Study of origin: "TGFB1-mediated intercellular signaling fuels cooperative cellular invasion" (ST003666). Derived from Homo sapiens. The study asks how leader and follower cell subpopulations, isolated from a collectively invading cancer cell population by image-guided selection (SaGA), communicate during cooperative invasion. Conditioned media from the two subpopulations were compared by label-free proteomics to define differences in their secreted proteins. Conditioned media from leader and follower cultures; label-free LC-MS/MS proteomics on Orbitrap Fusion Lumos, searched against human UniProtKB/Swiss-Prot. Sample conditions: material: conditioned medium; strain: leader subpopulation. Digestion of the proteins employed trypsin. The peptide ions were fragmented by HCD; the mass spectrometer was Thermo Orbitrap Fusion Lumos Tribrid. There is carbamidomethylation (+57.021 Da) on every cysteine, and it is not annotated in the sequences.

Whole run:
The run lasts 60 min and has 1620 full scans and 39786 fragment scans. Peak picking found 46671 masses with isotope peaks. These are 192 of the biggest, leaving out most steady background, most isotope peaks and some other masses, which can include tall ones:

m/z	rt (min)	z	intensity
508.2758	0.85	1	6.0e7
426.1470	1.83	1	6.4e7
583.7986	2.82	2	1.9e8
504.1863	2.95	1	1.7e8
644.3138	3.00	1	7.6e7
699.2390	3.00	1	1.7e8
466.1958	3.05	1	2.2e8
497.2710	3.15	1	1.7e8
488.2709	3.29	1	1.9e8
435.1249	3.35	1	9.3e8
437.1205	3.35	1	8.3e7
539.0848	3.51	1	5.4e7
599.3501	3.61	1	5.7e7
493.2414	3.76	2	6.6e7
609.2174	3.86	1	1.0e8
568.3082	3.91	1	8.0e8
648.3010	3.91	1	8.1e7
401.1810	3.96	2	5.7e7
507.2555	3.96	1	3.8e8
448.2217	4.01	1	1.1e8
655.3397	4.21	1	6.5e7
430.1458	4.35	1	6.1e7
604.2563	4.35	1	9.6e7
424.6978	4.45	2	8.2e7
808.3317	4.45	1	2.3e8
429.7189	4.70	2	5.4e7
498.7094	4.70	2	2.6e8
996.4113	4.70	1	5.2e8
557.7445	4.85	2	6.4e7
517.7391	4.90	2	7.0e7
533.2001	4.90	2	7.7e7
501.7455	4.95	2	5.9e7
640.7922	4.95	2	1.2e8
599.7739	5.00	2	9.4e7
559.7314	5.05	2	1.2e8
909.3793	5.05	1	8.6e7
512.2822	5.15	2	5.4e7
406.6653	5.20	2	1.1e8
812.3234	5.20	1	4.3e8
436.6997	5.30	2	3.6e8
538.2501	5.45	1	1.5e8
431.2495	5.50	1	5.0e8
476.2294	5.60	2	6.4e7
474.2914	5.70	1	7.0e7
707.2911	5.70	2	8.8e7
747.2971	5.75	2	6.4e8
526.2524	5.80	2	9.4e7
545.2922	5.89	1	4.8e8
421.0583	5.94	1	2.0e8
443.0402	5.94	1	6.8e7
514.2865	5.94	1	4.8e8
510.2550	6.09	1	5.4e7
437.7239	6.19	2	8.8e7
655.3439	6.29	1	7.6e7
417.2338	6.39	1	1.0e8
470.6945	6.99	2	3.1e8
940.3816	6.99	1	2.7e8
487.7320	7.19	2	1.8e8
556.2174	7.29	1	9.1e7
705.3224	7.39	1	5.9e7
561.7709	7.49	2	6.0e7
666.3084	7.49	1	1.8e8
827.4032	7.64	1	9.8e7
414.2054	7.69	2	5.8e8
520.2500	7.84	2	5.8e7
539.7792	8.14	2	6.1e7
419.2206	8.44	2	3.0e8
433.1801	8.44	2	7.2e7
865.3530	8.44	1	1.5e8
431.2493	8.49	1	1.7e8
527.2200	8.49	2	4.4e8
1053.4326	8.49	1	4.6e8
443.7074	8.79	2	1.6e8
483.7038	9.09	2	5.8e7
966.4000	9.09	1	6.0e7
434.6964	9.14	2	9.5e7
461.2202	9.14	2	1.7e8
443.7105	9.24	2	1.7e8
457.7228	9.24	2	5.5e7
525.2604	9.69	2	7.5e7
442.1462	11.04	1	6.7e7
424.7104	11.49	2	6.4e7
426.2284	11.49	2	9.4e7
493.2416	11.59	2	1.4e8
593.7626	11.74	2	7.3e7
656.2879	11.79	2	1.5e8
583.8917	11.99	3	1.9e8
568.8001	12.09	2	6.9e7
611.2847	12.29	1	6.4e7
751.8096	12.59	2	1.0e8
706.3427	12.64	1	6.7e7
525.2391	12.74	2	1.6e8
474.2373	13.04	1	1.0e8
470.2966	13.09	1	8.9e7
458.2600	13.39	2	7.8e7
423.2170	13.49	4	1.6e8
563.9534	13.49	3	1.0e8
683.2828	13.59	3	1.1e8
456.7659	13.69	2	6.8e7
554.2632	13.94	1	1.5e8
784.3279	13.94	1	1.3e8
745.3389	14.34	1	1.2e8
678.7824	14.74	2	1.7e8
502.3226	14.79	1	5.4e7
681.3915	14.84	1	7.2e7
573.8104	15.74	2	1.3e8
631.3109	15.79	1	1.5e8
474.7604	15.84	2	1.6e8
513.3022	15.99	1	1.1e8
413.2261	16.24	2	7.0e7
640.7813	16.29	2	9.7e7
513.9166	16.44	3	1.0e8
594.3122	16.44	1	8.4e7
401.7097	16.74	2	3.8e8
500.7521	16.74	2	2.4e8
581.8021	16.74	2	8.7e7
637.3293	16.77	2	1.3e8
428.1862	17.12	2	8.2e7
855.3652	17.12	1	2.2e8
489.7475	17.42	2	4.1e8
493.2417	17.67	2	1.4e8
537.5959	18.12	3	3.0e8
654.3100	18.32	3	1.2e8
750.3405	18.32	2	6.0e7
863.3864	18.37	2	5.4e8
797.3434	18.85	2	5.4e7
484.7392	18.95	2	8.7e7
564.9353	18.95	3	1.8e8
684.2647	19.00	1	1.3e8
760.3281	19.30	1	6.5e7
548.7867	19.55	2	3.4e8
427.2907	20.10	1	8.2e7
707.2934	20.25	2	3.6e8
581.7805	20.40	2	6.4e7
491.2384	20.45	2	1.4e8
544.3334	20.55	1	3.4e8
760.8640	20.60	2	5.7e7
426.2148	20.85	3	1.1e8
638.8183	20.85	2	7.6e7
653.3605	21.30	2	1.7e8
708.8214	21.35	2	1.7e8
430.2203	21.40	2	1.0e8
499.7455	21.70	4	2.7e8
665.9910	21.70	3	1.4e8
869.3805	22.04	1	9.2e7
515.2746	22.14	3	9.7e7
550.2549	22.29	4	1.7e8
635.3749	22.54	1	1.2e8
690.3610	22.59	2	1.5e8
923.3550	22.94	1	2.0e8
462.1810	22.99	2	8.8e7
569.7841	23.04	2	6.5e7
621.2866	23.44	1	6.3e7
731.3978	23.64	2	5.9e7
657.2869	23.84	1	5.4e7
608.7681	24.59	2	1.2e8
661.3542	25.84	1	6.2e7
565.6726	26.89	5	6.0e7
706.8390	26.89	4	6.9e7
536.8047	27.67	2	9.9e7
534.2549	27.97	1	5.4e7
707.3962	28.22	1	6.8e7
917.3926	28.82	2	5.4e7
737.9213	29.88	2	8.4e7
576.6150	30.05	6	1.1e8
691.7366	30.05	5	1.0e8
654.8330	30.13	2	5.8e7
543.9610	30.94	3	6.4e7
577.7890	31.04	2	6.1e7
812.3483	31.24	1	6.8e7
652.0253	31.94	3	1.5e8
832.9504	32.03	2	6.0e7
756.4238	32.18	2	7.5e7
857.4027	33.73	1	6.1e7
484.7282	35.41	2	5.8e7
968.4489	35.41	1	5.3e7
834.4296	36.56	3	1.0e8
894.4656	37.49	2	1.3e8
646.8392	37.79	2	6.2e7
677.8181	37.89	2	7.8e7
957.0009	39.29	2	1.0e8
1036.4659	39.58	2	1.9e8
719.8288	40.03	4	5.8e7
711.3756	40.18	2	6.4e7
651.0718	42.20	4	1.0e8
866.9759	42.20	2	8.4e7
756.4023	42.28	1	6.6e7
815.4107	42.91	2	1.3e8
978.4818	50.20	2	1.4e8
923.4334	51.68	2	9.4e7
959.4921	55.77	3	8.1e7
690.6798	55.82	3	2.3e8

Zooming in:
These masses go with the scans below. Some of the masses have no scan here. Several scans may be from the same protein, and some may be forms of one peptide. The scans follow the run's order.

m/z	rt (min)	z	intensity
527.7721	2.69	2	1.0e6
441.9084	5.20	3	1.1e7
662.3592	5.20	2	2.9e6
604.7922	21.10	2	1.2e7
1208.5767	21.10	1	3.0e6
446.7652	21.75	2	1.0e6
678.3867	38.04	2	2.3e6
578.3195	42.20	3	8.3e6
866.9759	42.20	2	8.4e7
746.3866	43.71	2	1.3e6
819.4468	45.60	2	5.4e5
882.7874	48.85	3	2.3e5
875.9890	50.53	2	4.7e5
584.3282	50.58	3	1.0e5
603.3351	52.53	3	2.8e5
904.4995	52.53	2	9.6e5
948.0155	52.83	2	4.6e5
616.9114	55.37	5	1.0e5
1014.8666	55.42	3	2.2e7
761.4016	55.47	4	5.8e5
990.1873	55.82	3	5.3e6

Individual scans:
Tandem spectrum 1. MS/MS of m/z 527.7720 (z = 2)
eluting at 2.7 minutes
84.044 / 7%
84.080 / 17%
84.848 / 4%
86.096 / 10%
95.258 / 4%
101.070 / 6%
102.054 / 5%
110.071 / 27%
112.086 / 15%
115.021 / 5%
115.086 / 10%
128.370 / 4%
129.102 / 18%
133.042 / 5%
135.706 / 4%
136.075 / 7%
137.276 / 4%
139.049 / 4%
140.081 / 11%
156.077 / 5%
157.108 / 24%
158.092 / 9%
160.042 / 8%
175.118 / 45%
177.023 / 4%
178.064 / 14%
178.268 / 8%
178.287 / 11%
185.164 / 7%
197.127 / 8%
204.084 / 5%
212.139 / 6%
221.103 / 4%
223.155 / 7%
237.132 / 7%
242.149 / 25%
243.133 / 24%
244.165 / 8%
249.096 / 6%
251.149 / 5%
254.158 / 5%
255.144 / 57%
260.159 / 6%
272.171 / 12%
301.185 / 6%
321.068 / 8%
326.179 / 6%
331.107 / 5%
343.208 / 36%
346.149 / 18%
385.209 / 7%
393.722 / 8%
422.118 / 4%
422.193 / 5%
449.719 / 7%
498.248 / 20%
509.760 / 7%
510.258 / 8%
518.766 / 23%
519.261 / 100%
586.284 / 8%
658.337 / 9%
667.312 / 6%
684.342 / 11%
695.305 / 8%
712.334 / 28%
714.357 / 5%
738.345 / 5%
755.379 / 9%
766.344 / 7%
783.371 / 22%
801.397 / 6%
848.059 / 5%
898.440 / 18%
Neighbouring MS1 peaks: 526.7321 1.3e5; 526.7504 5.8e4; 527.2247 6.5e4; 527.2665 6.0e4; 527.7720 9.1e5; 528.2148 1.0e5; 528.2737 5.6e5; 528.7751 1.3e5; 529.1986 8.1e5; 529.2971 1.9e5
Proposed sequence: RPSQGGEAPR (high, 99%)
Source protein: Fibronectin (FN1, P02751)
Assigned peaks:
175.118,y1
272.171,y2
343.208,y3
586.284,y6
714.357,y7
801.397,y8
898.440,y9
449.719,y9 2+
254.158,b2
712.334,b7
783.371,b8
157.108,y1-H2O
158.092,y1-NH3
255.144,y2-NH3
326.179,y3-NH3
237.132,b2-NH3
695.305,b7-NH3
766.344,b8-NH3
684.342,a7
755.379,a8
518.766,p-H2O 2+
519.261,p-NH3 2+
84.044,imm. E-H2O
101.070,imm. Q
102.054,imm. E
112.086,imm. R-NH3

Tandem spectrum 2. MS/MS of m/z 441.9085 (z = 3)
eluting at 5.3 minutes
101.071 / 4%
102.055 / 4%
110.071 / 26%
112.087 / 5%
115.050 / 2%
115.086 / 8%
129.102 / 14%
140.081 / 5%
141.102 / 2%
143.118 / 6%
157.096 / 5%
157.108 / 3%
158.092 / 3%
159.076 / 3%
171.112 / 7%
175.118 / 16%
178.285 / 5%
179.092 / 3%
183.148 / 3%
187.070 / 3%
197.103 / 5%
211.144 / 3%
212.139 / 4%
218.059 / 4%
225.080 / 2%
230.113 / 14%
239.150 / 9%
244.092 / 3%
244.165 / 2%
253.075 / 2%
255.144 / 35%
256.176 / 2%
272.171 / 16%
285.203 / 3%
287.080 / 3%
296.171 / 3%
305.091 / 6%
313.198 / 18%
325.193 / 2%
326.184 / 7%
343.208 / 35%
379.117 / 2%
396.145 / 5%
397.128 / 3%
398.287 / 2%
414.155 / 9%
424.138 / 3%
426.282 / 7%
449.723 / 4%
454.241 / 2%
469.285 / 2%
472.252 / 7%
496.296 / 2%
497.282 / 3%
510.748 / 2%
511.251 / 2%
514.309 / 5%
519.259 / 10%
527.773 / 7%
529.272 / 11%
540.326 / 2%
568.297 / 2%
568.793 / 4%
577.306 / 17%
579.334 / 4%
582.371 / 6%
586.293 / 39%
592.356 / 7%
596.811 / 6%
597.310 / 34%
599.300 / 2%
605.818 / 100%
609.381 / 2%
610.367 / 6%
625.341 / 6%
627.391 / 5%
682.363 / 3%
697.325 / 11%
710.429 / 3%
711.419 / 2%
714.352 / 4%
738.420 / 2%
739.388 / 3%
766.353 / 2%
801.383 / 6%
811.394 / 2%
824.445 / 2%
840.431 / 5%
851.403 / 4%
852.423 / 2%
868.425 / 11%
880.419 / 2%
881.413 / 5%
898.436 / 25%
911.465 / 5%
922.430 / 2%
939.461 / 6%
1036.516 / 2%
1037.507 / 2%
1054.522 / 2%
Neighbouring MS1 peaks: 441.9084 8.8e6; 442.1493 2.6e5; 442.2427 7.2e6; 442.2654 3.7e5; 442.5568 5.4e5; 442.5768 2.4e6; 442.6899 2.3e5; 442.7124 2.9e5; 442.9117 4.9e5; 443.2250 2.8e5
Compared with scan 1, this peptide measures about 269.17 Da heavier. The peaks in common include that scan's y1, y2, y3, y6, y7, y8, y9 and y9 2+.
Proposed sequence: LGVRPSQGGEAPR (high, 99%)
Source protein: Fibronectin (FN1, P02751)
Assigned peaks:
175.118,y1
272.171,y2
343.208,y3
472.252,y4
529.272,y5
586.293,y6
714.352,y7
801.383,y8
898.436,y9
449.723,y9 2+
527.773,y10 2+
577.306,y11 2+
605.818,y12 2+
171.112,b2
426.282,b4
610.367,b6
738.420,b7
157.108,y1-H2O
158.092,y1-NH3
255.144,y2-NH3
326.184,y3-NH3
454.241,y4-H2O
697.325,y7-NH3
880.419,y9-H2O
881.413,y9-NH3
1037.507,y10-NH3
519.259,y10-NH3 2+
568.297,y11-H2O 2+
568.793,y11-NH3 2+
596.811,y12-H2O 2+
592.356,b6-H2O
143.118,a2
398.287,a4
582.371,a6
710.429,a7
115.050,internal GG
129.102,internal GV-CO
157.096,internal GV
159.076,internal GE-CO
187.070,internal GE
244.092,internal GGE
256.176,internal VR
313.198,internal GVR
101.071,imm. Q
102.055,imm. E
112.087,imm. R-NH3

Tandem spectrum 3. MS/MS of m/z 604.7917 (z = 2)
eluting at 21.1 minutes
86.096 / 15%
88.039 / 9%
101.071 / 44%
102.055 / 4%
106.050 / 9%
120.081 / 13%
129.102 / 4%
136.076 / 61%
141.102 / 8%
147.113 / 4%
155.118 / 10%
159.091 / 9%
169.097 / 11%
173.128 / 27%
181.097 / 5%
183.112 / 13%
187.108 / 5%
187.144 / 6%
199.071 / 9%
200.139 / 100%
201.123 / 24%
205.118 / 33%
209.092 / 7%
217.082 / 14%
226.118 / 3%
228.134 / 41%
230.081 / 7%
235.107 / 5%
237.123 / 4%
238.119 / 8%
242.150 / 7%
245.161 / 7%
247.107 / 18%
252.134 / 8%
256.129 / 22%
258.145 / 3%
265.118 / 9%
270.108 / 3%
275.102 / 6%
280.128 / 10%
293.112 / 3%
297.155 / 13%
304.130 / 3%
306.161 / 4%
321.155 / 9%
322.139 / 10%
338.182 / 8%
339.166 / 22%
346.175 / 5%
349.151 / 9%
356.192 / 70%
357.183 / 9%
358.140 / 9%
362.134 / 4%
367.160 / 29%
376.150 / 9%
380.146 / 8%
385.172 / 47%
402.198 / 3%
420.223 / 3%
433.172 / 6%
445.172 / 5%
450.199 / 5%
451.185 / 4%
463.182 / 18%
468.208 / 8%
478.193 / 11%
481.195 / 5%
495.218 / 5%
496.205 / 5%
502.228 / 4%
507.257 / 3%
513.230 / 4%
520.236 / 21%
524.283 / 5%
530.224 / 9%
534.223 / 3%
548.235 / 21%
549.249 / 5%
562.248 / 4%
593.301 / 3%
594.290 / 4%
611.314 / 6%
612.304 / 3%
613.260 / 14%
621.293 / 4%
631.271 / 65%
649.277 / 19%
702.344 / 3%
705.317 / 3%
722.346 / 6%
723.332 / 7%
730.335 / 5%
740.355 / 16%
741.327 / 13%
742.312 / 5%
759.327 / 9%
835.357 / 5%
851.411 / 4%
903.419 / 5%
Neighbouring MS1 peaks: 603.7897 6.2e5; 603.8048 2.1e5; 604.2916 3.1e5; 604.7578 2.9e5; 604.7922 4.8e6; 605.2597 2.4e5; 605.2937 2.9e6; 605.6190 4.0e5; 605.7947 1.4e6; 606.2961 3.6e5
Proposed sequence: NLQPASEYTVS (high, 99%)
Source protein: Fibronectin (FN1, P02751)
Assigned peaks:
106.050,y1
205.118,y2
228.134,b2
356.192,b3
524.283,b5
611.314,b6
740.355,b7
903.419,b8
88.039,y1-H2O
187.108,y2-H2O
338.182,b3-H2O
339.166,b3-NH3
507.257,b5-NH3
593.301,b6-H2O
594.290,b6-NH3
722.346,b7-H2O
723.332,b7-NH3
200.139,a2
238.119,internal PAS-H2O
256.129,internal PAS
297.155,internal QPA
362.134,internal SEY-H2O
380.146,internal SEY
385.172,internal PASE
451.185,internal ASEY
481.195,internal SEYT
548.235,internal PASEY
86.096,imm. L/I
101.071,imm. Q
102.055,imm. E
136.076,imm. Y

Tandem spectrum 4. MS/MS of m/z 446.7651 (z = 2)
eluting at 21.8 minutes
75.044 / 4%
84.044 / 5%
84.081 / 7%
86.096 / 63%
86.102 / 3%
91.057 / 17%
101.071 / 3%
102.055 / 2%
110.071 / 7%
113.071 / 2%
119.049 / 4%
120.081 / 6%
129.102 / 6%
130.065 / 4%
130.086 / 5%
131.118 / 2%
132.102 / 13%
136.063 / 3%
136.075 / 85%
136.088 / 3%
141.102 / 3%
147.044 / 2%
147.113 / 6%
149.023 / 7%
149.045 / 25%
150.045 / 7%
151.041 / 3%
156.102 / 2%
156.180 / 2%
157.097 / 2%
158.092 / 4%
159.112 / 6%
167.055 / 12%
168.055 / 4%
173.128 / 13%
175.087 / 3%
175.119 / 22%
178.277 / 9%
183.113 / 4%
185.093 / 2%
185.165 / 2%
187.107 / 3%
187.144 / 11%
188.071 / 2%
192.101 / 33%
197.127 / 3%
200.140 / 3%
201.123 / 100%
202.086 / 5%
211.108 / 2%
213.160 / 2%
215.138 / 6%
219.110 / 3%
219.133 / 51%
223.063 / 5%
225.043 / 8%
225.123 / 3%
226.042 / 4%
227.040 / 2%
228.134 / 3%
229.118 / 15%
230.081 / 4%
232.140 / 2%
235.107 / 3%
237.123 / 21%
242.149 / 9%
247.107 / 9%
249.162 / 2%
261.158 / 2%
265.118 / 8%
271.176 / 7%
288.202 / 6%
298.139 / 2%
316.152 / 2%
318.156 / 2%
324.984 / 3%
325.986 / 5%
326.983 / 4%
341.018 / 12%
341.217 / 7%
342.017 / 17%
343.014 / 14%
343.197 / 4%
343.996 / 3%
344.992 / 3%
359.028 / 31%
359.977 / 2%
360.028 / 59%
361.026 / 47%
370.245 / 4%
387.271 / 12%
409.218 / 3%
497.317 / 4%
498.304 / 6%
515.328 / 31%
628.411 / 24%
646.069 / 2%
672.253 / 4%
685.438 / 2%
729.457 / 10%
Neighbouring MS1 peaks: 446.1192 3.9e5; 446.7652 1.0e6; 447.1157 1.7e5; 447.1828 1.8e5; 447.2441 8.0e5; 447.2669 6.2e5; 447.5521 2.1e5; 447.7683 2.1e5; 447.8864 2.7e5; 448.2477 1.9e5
Proposed sequence: YTIQVLR (high, 99%)
Source protein: Fibronectin (FN1, P02751)
Assigned peaks:
175.119,y1
288.202,y2
387.271,y3
515.328,y4
628.411,y5
729.457,y6
265.118,b2
158.092,y1-NH3
271.176,y2-NH3
370.245,y3-NH3
497.317,y4-H2O
498.304,y4-NH3
247.107,b2-H2O
237.123,a2
341.217,internal IQV
343.197,internal TIQ
84.044,imm. Q-NH3
86.096,imm. L/I
101.071,imm. Q
136.075,imm. Y

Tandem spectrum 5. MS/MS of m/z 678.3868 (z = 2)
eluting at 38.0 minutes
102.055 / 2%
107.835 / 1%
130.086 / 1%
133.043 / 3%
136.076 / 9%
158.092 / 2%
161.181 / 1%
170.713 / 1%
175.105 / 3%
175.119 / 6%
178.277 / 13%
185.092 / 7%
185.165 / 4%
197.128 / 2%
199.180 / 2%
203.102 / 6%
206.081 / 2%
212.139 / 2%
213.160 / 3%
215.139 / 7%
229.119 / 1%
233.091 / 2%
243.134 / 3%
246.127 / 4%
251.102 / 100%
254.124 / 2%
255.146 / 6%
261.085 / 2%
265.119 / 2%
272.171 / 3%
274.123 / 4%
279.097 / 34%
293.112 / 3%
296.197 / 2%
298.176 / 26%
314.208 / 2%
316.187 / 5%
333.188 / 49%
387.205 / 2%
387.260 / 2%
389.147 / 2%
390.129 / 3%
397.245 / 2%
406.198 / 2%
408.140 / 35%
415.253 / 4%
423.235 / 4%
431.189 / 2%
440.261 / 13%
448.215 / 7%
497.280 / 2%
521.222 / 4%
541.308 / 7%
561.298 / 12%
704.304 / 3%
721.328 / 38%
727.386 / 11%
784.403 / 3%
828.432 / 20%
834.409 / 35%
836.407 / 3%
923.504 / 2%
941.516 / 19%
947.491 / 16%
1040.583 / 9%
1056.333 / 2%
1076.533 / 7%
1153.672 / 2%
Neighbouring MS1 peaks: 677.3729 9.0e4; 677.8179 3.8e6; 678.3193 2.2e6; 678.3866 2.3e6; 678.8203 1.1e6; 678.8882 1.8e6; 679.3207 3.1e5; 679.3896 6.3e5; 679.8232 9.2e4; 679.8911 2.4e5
Proposed sequence: TTIVITWTPAPR (high, 99%)
Source protein: Fibronectin (FN1, P02751)
Assigned peaks:
175.119,y1
272.171,y2
440.261,y4
541.308,y5
727.386,y6
828.432,y7
941.516,y8
1040.583,y9
1153.672,y10
203.102,b2
316.187,b3
415.253,b4
158.092,y1-NH3
255.146,y2-NH3
423.235,y4-NH3
923.504,y8-H2O
185.092,b2-H2O
298.176,b3-H2O
397.245,b4-H2O
175.105,a2
387.260,a4
296.197,internal TIV-H2O
314.208,internal TIV

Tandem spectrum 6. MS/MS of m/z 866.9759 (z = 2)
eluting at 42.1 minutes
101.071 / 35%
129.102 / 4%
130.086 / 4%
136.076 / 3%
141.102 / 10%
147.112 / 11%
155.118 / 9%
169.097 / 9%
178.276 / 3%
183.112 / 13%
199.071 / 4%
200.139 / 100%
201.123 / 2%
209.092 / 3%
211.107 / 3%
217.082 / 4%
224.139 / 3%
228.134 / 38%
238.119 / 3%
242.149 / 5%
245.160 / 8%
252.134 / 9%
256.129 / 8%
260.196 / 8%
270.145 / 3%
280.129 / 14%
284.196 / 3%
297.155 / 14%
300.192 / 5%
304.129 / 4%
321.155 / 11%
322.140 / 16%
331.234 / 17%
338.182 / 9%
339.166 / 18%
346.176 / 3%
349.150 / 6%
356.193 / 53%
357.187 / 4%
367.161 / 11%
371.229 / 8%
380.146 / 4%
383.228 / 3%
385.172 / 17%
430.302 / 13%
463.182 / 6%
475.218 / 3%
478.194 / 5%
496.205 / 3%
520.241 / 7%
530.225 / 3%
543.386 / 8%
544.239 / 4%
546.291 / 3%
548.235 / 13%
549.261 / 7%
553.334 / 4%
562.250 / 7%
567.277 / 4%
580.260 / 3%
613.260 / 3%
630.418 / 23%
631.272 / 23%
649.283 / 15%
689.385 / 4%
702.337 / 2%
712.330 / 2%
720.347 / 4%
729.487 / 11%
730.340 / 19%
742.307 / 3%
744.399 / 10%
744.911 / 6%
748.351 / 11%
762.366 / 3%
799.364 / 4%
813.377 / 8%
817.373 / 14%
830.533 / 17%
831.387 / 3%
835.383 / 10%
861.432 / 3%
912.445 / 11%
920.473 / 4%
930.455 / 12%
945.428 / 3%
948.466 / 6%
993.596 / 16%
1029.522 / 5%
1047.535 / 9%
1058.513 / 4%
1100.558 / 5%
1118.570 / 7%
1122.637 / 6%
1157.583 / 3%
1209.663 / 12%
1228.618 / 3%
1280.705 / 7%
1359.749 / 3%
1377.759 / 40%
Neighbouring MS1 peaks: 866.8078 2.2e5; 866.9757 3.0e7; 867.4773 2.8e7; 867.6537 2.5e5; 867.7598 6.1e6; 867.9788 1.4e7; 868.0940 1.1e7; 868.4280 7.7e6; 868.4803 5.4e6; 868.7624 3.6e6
Against scan 3, the neutral mass is about 524.37 Da heavier. Shared peaks include scan 3's b2 and b3. Shifted by that mass: that scan's y1 to 630.418 (y6 here), y2 to 729.487 (y7 here).
Proposed sequence: NLQPASEYTVSLVAIK (high, 99%)
Source protein: Fibronectin (FN1, P02751)
Assigned peaks:
147.112,y1
260.196,y2
331.234,y3
430.302,y4
543.386,y5
630.418,y6
729.487,y7
830.533,y8
993.596,y9
1122.637,y10
1209.663,y11
1280.705,y12
1377.759,y13
689.385,y13 2+
228.134,b2
356.193,b3
129.102,y1-H2O
130.086,y1-NH3
1359.749,y13-H2O
211.107,b2-NH3
338.182,b3-H2O
339.166,b3-NH3
200.139,a2
141.102,internal PA-CO
169.097,internal PA
183.112,internal TV-H2O
199.071,internal SE-H2O
201.123,internal TV
217.082,internal SE
238.119,internal PAS-H2O
242.149,internal LQ
256.129,internal PAS
284.196,internal LVA
297.155,internal QPA
300.192,internal VSL
371.229,internal SLVA
380.146,internal SEY
385.172,internal PASE
548.235,internal PASEY
649.283,internal PASEYT
101.071,imm. Q
136.076,imm. Y

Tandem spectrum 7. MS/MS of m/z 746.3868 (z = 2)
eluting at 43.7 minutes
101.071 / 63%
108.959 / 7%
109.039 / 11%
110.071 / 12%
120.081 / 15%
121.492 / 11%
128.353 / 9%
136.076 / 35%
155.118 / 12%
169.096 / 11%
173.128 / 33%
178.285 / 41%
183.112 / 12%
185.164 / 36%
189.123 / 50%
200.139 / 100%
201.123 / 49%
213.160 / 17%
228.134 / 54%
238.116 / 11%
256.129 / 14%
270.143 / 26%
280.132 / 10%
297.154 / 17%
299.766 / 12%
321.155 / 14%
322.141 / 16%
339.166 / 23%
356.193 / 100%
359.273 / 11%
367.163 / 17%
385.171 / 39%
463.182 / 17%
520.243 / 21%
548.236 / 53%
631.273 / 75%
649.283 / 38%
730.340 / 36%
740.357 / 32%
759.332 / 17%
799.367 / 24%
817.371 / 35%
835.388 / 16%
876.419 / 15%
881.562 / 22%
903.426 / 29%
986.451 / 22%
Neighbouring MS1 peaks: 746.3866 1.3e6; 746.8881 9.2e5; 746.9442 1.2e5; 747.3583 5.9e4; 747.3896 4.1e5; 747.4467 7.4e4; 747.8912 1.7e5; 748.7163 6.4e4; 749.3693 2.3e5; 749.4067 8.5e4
Relative to scan 6, the neutral mass is about 241.18 Da lighter. Recurring here: scan 6's b2 and b3. Moved by the same mass: scan 6's y4 to 189.123 (y2 here).
Proposed sequence: NLQPASEYTVSLVA (fairly high, 85%); alternatively other (very low, 15%)
Source protein: Fibronectin (FN1, P02751)
Assigned peaks:
189.123,y2
228.134,b2
356.193,b3
740.357,b7
903.426,b8
339.166,b3-NH3
986.451,b9-H2O
200.139,a2
256.129,internal PAS
297.154,internal QPA
385.171,internal PASE
548.236,internal PASEY
649.283,internal PASEYT
101.071,imm. Q
136.076,imm. Y

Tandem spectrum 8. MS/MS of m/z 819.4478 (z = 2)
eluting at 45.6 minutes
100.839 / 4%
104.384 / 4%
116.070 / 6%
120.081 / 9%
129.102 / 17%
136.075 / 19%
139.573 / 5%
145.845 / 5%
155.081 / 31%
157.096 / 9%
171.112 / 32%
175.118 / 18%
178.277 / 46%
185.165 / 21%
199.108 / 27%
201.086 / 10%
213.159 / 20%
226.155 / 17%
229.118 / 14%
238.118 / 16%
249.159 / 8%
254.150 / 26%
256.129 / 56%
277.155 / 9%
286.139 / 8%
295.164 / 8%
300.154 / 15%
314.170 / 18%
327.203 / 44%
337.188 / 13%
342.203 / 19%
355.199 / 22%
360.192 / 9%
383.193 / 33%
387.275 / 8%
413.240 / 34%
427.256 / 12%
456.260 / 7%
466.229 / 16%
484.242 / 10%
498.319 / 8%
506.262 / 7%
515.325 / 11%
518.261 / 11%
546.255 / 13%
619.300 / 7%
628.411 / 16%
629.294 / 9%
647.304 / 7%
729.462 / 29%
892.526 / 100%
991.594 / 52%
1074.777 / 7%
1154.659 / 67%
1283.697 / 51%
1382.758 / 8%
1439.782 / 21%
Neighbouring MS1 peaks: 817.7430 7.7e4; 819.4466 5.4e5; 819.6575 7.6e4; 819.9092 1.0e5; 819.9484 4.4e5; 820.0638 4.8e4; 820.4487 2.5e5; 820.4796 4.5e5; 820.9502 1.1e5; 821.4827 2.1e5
Against scan 4, the neutral mass is about 745.37 Da heavier. Recurring here: that scan's y1, y3, y4, y5 and y6.
Proposed sequence: TPGVEYVYTIQVLR (high, 99%)
Source protein: Fibronectin (FN1, P02751)
Assigned peaks:
175.118,y1
387.275,y3
515.325,y4
628.411,y5
729.462,y6
892.526,y7
991.594,y8
1154.659,y9
1283.697,y10
1382.758,y11
1439.782,y12
199.108,b2
256.129,b3
355.199,b4
484.242,b5
647.304,b6
238.118,b3-H2O
337.188,b4-H2O
466.229,b5-H2O
629.294,b6-H2O
171.112,a2
327.203,a4
129.102,internal GV-CO
155.081,internal PG
157.096,internal GV
185.165,internal VL-CO
213.159,internal VL
229.118,internal VE
254.150,internal PGV
286.139,internal GVE
383.193,internal PGVE
506.262,internal YTIQ
546.255,internal PGVEY
136.075,imm. Y

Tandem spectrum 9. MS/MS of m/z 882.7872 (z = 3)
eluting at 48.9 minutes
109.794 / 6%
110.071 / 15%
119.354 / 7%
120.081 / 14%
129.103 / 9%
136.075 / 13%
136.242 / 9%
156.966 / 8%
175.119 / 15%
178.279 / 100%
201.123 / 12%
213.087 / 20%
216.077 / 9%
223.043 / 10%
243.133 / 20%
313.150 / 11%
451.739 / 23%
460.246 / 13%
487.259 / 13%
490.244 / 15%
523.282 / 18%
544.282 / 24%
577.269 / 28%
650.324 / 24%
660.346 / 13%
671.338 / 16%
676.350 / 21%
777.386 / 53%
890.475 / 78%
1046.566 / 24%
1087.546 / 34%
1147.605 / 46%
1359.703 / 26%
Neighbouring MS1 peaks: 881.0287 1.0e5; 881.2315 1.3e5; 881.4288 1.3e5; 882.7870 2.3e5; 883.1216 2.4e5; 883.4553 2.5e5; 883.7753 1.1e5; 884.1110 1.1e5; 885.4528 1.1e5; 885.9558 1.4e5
Proposed sequence: LSPPTNLHLEANPDTGVLTVSWER (fairly high, 90%)
Source protein: Fibronectin (FN1, P02751)
Assigned peaks:
175.119,y1
490.244,y3
577.269,y4
676.350,y5
777.386,y6
890.475,y7
1046.566,y9
1147.605,y10
1359.703,y12
201.123,b2
671.338,y12-H2O 2+
213.087,internal PD
243.133,internal LE
313.150,internal PTN
660.346,internal PPTNLH
110.071,imm. H

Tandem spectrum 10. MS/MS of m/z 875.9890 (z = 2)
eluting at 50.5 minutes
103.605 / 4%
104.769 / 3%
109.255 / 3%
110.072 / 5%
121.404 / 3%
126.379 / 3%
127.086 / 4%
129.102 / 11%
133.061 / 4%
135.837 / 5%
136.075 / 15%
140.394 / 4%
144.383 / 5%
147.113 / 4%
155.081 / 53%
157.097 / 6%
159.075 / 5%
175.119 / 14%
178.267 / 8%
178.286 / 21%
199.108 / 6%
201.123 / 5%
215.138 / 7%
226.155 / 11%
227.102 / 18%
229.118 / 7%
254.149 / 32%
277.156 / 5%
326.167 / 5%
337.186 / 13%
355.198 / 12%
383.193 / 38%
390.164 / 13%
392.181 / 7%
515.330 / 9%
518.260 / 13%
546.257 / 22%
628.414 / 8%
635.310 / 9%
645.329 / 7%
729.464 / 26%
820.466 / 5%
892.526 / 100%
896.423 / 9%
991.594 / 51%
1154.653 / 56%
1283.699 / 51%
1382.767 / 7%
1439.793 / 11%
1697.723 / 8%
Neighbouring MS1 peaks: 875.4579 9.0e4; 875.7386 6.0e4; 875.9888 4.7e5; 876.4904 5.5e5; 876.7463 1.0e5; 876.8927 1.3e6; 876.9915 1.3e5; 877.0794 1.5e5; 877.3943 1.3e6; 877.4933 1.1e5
Compared with scan 8, this peptide measures about 113.08 Da heavier. Recurring here: scan 8's y5, y6, y7, y8, y9, y10, y11 and y12.
Proposed sequence: LTPGVEYVYTIQVLR (high, 99%)
Source protein: Fibronectin (FN1, P02751)
Assigned peaks:
175.119,y1
515.330,y4
628.414,y5
729.464,y6
892.526,y7
991.594,y8
1154.653,y9
1283.699,y10
1382.767,y11
1439.793,y12
215.138,b2
127.086,internal PG-CO
129.102,internal GV-CO
155.081,internal PG
157.097,internal GV
199.108,internal TP
201.123,internal VE-CO
229.118,internal VE
254.149,internal PGV
355.198,internal TPGV
383.193,internal PGVE
392.181,internal VEY
546.257,internal PGVEY
136.075,imm. Y

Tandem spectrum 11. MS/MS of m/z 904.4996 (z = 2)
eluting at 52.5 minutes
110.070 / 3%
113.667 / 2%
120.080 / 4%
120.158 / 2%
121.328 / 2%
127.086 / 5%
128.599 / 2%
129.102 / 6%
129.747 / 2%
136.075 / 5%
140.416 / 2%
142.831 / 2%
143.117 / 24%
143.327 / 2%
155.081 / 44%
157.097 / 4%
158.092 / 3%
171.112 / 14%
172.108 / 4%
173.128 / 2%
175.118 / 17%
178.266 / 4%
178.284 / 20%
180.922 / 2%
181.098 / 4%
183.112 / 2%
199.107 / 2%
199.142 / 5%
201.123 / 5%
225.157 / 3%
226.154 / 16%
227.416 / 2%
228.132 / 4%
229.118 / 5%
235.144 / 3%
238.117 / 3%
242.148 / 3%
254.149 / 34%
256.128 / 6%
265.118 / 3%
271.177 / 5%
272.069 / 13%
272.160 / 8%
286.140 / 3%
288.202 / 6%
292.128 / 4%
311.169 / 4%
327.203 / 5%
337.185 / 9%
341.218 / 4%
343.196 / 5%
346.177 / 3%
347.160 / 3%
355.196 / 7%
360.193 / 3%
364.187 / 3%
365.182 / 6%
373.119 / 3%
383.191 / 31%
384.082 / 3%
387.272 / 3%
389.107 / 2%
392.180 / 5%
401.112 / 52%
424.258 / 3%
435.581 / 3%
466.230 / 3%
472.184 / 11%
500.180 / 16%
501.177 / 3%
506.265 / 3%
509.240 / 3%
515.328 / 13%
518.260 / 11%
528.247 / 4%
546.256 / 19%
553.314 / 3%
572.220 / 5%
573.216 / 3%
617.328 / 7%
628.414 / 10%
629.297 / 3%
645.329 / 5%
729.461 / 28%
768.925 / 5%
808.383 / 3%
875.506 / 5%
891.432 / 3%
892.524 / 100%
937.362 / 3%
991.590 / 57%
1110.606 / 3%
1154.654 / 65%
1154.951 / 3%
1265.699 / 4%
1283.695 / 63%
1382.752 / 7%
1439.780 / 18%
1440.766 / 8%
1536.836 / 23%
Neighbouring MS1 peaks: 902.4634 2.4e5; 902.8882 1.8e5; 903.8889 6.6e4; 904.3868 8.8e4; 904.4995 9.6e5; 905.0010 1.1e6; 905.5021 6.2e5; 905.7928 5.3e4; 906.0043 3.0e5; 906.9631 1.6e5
Against scan 10, this peptide measures about 57.02 Da heavier. Recurring here: that scan's y5, y6, y7, y8, y9, y10, y11 and y12. Moved by the same mass: that scan's b2 to 272.160 (b3 here).
Proposed sequence: GLTPGVEYVYTIQVLR (high, 99%)
Source protein: Fibronectin (FN1, P02751)
Assigned peaks:
175.118,y1
288.202,y2
387.272,y3
515.328,y4
628.414,y5
729.461,y6
892.524,y7
991.590,y8
1154.654,y9
1283.695,y10
1382.752,y11
1439.780,y12
1536.836,y13
768.925,y13 2+
171.112,b2
272.160,b3
158.092,y1-NH3
271.177,y2-NH3
875.506,y7-NH3
1265.699,y10-H2O
254.149,b3-H2O
143.117,a2
127.086,internal PG-CO
129.102,internal GV-CO
155.081,internal PG
157.097,internal GV
181.098,internal TP-H2O
199.107,internal TP
201.123,internal VE-CO
228.132,internal QV
229.118,internal VE
238.117,internal TPG-H2O
242.148,internal IQ
256.128,internal TPG
265.118,internal YT
286.140,internal GVE
341.218,internal IQV
343.196,internal TIQ
346.177,internal VYT-H2O
355.196,internal TPGV
364.187,internal VYT
383.191,internal PGVE
392.180,internal VEY
546.256,internal PGVEY
136.075,imm. Y

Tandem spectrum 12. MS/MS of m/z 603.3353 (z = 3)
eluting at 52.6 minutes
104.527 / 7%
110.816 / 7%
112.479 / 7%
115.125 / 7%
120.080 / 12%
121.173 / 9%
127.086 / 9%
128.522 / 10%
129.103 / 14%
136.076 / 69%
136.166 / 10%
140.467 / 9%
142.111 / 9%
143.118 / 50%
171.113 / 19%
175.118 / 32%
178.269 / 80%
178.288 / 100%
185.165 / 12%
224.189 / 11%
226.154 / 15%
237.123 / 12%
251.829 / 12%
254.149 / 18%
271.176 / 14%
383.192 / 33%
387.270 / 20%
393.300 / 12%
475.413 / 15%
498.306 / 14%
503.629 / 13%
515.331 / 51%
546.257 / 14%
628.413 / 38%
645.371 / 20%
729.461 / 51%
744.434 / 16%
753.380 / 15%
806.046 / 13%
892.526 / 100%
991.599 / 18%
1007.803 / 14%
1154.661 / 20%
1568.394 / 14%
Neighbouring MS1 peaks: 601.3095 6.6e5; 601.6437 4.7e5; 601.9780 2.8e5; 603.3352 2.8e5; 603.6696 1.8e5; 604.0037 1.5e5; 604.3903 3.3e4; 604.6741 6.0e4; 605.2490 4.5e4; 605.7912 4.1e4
Same neutral mass as scan 11, at another charge and at about the same time. Shared peaks include scan 11's y1, y3, y4, y5, y6, y7, y8 and y9.
Proposed sequence: GLTPGVEYVYTIQVLR (high, 99%)
Source protein: Fibronectin (FN1, P02751)
Assigned peaks:
175.118,y1
387.270,y3
515.331,y4
628.413,y5
729.461,y6
892.526,y7
991.599,y8
1154.661,y9
171.113,b2
271.176,y2-NH3
498.306,y4-NH3
254.149,b3-H2O
143.118,a2
383.192,internal PGVE
546.257,internal PGVEY
136.076,imm. Y

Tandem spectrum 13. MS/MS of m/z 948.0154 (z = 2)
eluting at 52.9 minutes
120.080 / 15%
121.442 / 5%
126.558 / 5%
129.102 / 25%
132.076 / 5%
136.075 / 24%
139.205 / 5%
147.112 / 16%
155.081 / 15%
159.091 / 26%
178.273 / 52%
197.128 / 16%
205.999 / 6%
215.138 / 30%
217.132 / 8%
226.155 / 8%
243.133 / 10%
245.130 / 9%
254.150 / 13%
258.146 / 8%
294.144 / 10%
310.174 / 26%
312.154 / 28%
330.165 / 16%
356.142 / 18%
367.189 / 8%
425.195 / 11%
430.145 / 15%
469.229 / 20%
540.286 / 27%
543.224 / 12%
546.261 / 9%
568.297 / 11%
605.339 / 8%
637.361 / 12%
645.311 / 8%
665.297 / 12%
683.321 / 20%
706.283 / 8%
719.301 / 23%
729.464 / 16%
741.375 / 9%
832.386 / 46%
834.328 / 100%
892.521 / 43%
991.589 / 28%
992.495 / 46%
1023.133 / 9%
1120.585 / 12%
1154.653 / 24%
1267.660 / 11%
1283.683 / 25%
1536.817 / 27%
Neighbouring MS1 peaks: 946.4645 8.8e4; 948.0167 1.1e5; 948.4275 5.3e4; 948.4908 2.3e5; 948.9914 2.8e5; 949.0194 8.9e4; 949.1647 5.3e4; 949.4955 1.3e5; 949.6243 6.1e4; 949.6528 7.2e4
Compared with scan 11, this peptide measures about 87.03 Da heavier. Recurring here: scan 11's y6, y7, y8, y9, y10 and y13. Moved by the same mass: that scan's b2 to 258.146 (b3 here).
Proposed sequence: SGLTPGVEYVYTIQVLR (fairly high, 90%)
Source protein: Fibronectin (FN1, P02751)
Assigned peaks:
729.464,y6
892.521,y7
991.589,y8
1154.653,y9
1283.683,y10
1536.817,y13
258.146,b3
741.375,b8
254.150,internal PGV
136.075,imm. Y

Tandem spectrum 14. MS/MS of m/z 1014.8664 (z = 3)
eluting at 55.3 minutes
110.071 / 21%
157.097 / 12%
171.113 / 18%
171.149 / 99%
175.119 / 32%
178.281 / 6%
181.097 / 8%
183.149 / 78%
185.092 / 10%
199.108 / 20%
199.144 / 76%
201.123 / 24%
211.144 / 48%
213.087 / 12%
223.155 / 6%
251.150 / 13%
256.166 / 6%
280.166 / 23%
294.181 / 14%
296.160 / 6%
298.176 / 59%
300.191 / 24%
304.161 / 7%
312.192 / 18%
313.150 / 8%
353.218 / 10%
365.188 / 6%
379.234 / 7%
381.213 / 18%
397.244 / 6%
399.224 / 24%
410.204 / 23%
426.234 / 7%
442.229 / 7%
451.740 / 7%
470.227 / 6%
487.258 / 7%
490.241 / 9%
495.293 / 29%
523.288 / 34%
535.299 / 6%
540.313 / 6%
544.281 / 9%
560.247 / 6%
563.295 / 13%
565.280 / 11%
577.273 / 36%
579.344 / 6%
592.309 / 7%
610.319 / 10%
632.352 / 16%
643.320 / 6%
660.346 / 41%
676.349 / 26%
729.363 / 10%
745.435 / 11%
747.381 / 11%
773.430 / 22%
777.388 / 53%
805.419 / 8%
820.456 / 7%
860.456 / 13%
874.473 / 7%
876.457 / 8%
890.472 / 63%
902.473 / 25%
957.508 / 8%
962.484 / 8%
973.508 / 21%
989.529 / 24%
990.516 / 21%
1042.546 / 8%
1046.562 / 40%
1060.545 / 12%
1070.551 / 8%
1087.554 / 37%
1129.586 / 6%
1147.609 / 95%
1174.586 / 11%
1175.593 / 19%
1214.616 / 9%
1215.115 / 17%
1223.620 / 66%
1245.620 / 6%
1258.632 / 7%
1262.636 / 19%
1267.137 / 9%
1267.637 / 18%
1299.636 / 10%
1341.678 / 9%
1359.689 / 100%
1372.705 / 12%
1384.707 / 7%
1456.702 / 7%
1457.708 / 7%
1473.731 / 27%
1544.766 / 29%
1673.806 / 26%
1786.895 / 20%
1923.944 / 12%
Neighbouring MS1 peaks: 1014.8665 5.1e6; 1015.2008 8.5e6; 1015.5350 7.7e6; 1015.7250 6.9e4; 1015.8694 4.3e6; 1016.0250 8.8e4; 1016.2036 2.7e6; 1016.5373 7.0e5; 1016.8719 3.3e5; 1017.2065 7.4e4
Against scan 9, this peptide measures about 396.24 Da heavier. Shared peaks include that scan's y1, y3, y4, y6, y7, y9, y10 and y12.
Proposed sequence: VVTPLSPPTNLHLEANPDTGVLTVSWER (high, 99%)
Source protein: Fibronectin (FN1, P02751)
Assigned peaks:
175.119,y1
304.161,y2
490.241,y3
577.273,y4
777.388,y6
890.472,y7
1046.562,y9
1147.609,y10
1262.636,y11
1359.689,y12
1473.731,y13
1544.766,y14
1673.806,y15
1786.895,y16
1923.944,y17
962.484,y17 2+
1223.620,y22 2+
1267.137,y23 2+
199.144,b2
300.191,b3
397.244,b4
560.247,y4-NH3
1245.620,y11-NH3
1341.678,y12-H2O
1456.702,y13-NH3
1214.616,y22-H2O 2+
1215.115,y22-NH3 2+
1258.632,y23-NH3 2+
379.234,b4-H2O
579.344,b6-H2O
171.149,a2
157.097,internal GV
171.113,internal TP-CO
181.097,internal TP-H2O
183.149,internal PL-CO
185.092,internal SP
199.108,internal TP
201.123,internal VT
211.144,internal PL
213.087,internal PD
223.155,internal LH-CO
251.150,internal LH
280.166,internal VTP-H2O
294.181,internal TPL-H2O
296.160,internal PPT
298.176,internal VTP
312.192,internal TPL
313.150,internal PTN
399.224,internal TPLS
410.204,internal PPTN
426.234,internal PTNL
470.227,internal PDTGV
523.288,internal PPTNL
563.295,internal PTNLH
660.346,internal PPTNLH
110.071,imm. H
1267.637,y23 2+ isotope
1457.708,y13-NH3 isotope

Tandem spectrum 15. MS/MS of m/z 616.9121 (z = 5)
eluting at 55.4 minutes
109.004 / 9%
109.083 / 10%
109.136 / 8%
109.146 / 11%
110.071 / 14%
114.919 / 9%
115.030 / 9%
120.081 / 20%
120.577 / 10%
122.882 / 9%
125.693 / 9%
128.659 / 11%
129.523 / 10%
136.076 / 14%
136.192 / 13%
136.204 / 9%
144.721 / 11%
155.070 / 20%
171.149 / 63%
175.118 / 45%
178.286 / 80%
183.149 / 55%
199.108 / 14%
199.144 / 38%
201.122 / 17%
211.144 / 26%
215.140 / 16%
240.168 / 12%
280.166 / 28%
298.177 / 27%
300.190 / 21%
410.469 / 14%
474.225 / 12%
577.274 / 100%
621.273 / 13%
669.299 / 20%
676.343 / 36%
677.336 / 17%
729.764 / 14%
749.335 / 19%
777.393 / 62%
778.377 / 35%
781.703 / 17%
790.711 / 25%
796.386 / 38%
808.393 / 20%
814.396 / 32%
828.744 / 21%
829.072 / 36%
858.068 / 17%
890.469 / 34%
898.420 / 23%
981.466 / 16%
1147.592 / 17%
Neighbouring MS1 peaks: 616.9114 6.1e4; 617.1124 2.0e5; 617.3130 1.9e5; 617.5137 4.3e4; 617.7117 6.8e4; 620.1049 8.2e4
Proposed sequence: VVTPLSPPTNLHLEANPDTGVLTVSWER + a calcium ion in place of two protons (+37.947 Da) (site open) (low, 40%); alternatively other (low, 60%)
Source protein: Fibronectin (FN1, P02751), if the peptide is right
Assigned peaks:
175.118,y1
577.274,y4
676.343,y5
777.393,y6
890.469,y7
1147.592,y10
981.466,y17 2+
796.386,y21 3+
828.744,y22 3+
199.144,b2
300.190,b3
171.149,a2
280.166,internal VTP-H2O
298.177,internal VTP
110.071,imm. H
829.072,y22 3+ isotope

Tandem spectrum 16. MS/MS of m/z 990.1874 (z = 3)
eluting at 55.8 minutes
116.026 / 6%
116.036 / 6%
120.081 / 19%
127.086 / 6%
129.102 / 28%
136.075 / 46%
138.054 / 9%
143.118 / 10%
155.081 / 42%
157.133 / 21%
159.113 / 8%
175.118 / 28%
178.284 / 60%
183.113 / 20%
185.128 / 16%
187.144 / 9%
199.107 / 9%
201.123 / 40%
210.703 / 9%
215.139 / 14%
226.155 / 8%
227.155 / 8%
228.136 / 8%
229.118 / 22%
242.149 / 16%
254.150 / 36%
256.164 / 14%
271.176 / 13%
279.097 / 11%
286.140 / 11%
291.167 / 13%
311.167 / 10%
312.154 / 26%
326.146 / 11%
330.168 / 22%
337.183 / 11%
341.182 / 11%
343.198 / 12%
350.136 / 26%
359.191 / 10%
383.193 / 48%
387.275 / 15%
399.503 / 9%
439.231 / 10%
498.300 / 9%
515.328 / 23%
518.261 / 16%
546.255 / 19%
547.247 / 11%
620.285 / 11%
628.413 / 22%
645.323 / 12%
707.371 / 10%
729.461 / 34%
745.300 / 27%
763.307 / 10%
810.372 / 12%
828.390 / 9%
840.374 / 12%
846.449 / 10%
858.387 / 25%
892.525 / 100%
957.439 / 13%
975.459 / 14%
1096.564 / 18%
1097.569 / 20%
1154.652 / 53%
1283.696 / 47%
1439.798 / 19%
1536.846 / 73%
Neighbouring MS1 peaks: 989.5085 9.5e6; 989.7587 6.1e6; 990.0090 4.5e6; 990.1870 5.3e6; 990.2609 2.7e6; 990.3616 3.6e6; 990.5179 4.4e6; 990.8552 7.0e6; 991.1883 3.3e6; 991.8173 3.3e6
Compared with scan 13, the neutral mass is about 1073.52 Da heavier. Shared peaks include scan 13's y6, y7, y9, y10 and y13.
Proposed sequence: EVTSDSGSIVVSGLTPGVEYVYTIQVLR (high, 99%)
Source protein: Fibronectin (FN1, P02751)
Assigned peaks:
175.118,y1
387.275,y3
515.328,y4
628.413,y5
729.461,y6
892.525,y7
1154.652,y9
1283.696,y10
1439.798,y12
1536.846,y13
229.118,b2
330.168,b3
763.307,b8
975.459,b10
271.176,y2-NH3
498.300,y4-NH3
312.154,b3-H2O
745.300,b8-H2O
858.387,b9-H2O
957.439,b10-H2O
201.123,a2
127.086,internal PG-CO
155.081,internal PG
187.144,internal LT-CO
199.107,internal TP
215.139,internal LT
228.136,internal QV
242.149,internal IQ
254.150,internal PGV
286.140,internal GVE
343.198,internal TIQ
359.191,internal SGLT
383.193,internal PGVE
546.255,internal PGVEY
645.323,internal PGVEYV
136.075,imm. Y

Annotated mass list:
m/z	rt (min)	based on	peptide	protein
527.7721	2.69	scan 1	RPSQGGEAPR	FN1
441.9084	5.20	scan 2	LGVRPSQGGEAPR	FN1
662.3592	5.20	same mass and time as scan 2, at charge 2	LGVRPSQGGEAPR	FN1
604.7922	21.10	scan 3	NLQPASEYTVS	FN1
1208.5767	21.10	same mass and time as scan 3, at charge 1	NLQPASEYTVS	FN1
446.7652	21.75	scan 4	YTIQVLR	FN1
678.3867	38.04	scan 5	TTIVITWTPAPR	FN1
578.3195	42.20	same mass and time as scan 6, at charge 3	NLQPASEYTVSLVAIK	FN1
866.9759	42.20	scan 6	NLQPASEYTVSLVAIK	FN1
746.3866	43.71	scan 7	NLQPASEYTVSLVA	FN1
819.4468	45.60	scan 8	TPGVEYVYTIQVLR	FN1
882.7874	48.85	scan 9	LSPPTNLHLEANPDTGVLTVSWER	FN1
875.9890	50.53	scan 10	LTPGVEYVYTIQVLR	FN1
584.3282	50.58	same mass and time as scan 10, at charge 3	LTPGVEYVYTIQVLR	FN1
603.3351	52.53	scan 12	GLTPGVEYVYTIQVLR	FN1
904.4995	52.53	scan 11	GLTPGVEYVYTIQVLR	FN1
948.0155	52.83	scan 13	SGLTPGVEYVYTIQVLR	FN1
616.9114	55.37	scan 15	VVTPLSPPTNLHLEANPDTGVLTVSWER + a calcium ion in place of two protons (+37.947 Da) (site open) (only a guess)	FN1, if the peptide is right
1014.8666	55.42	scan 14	VVTPLSPPTNLHLEANPDTGVLTVSWER	FN1
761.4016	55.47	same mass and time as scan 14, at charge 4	VVTPLSPPTNLHLEANPDTGVLTVSWER	FN1
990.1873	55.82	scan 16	EVTSDSGSIVVSGLTPGVEYVYTIQVLR	FN1

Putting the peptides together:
- Scans 1, 2, 3, 4, 5, 6, 7, 8, 9, 10, 11, 12, 13, 14 and 16: 14 peptides of Fibronectin (FN1, P02751). These scans cover residues 1055-1070, 1101-1112, 1117-1157 and 1170-1197 of its 2477 residues. Scan 15 may belong here too.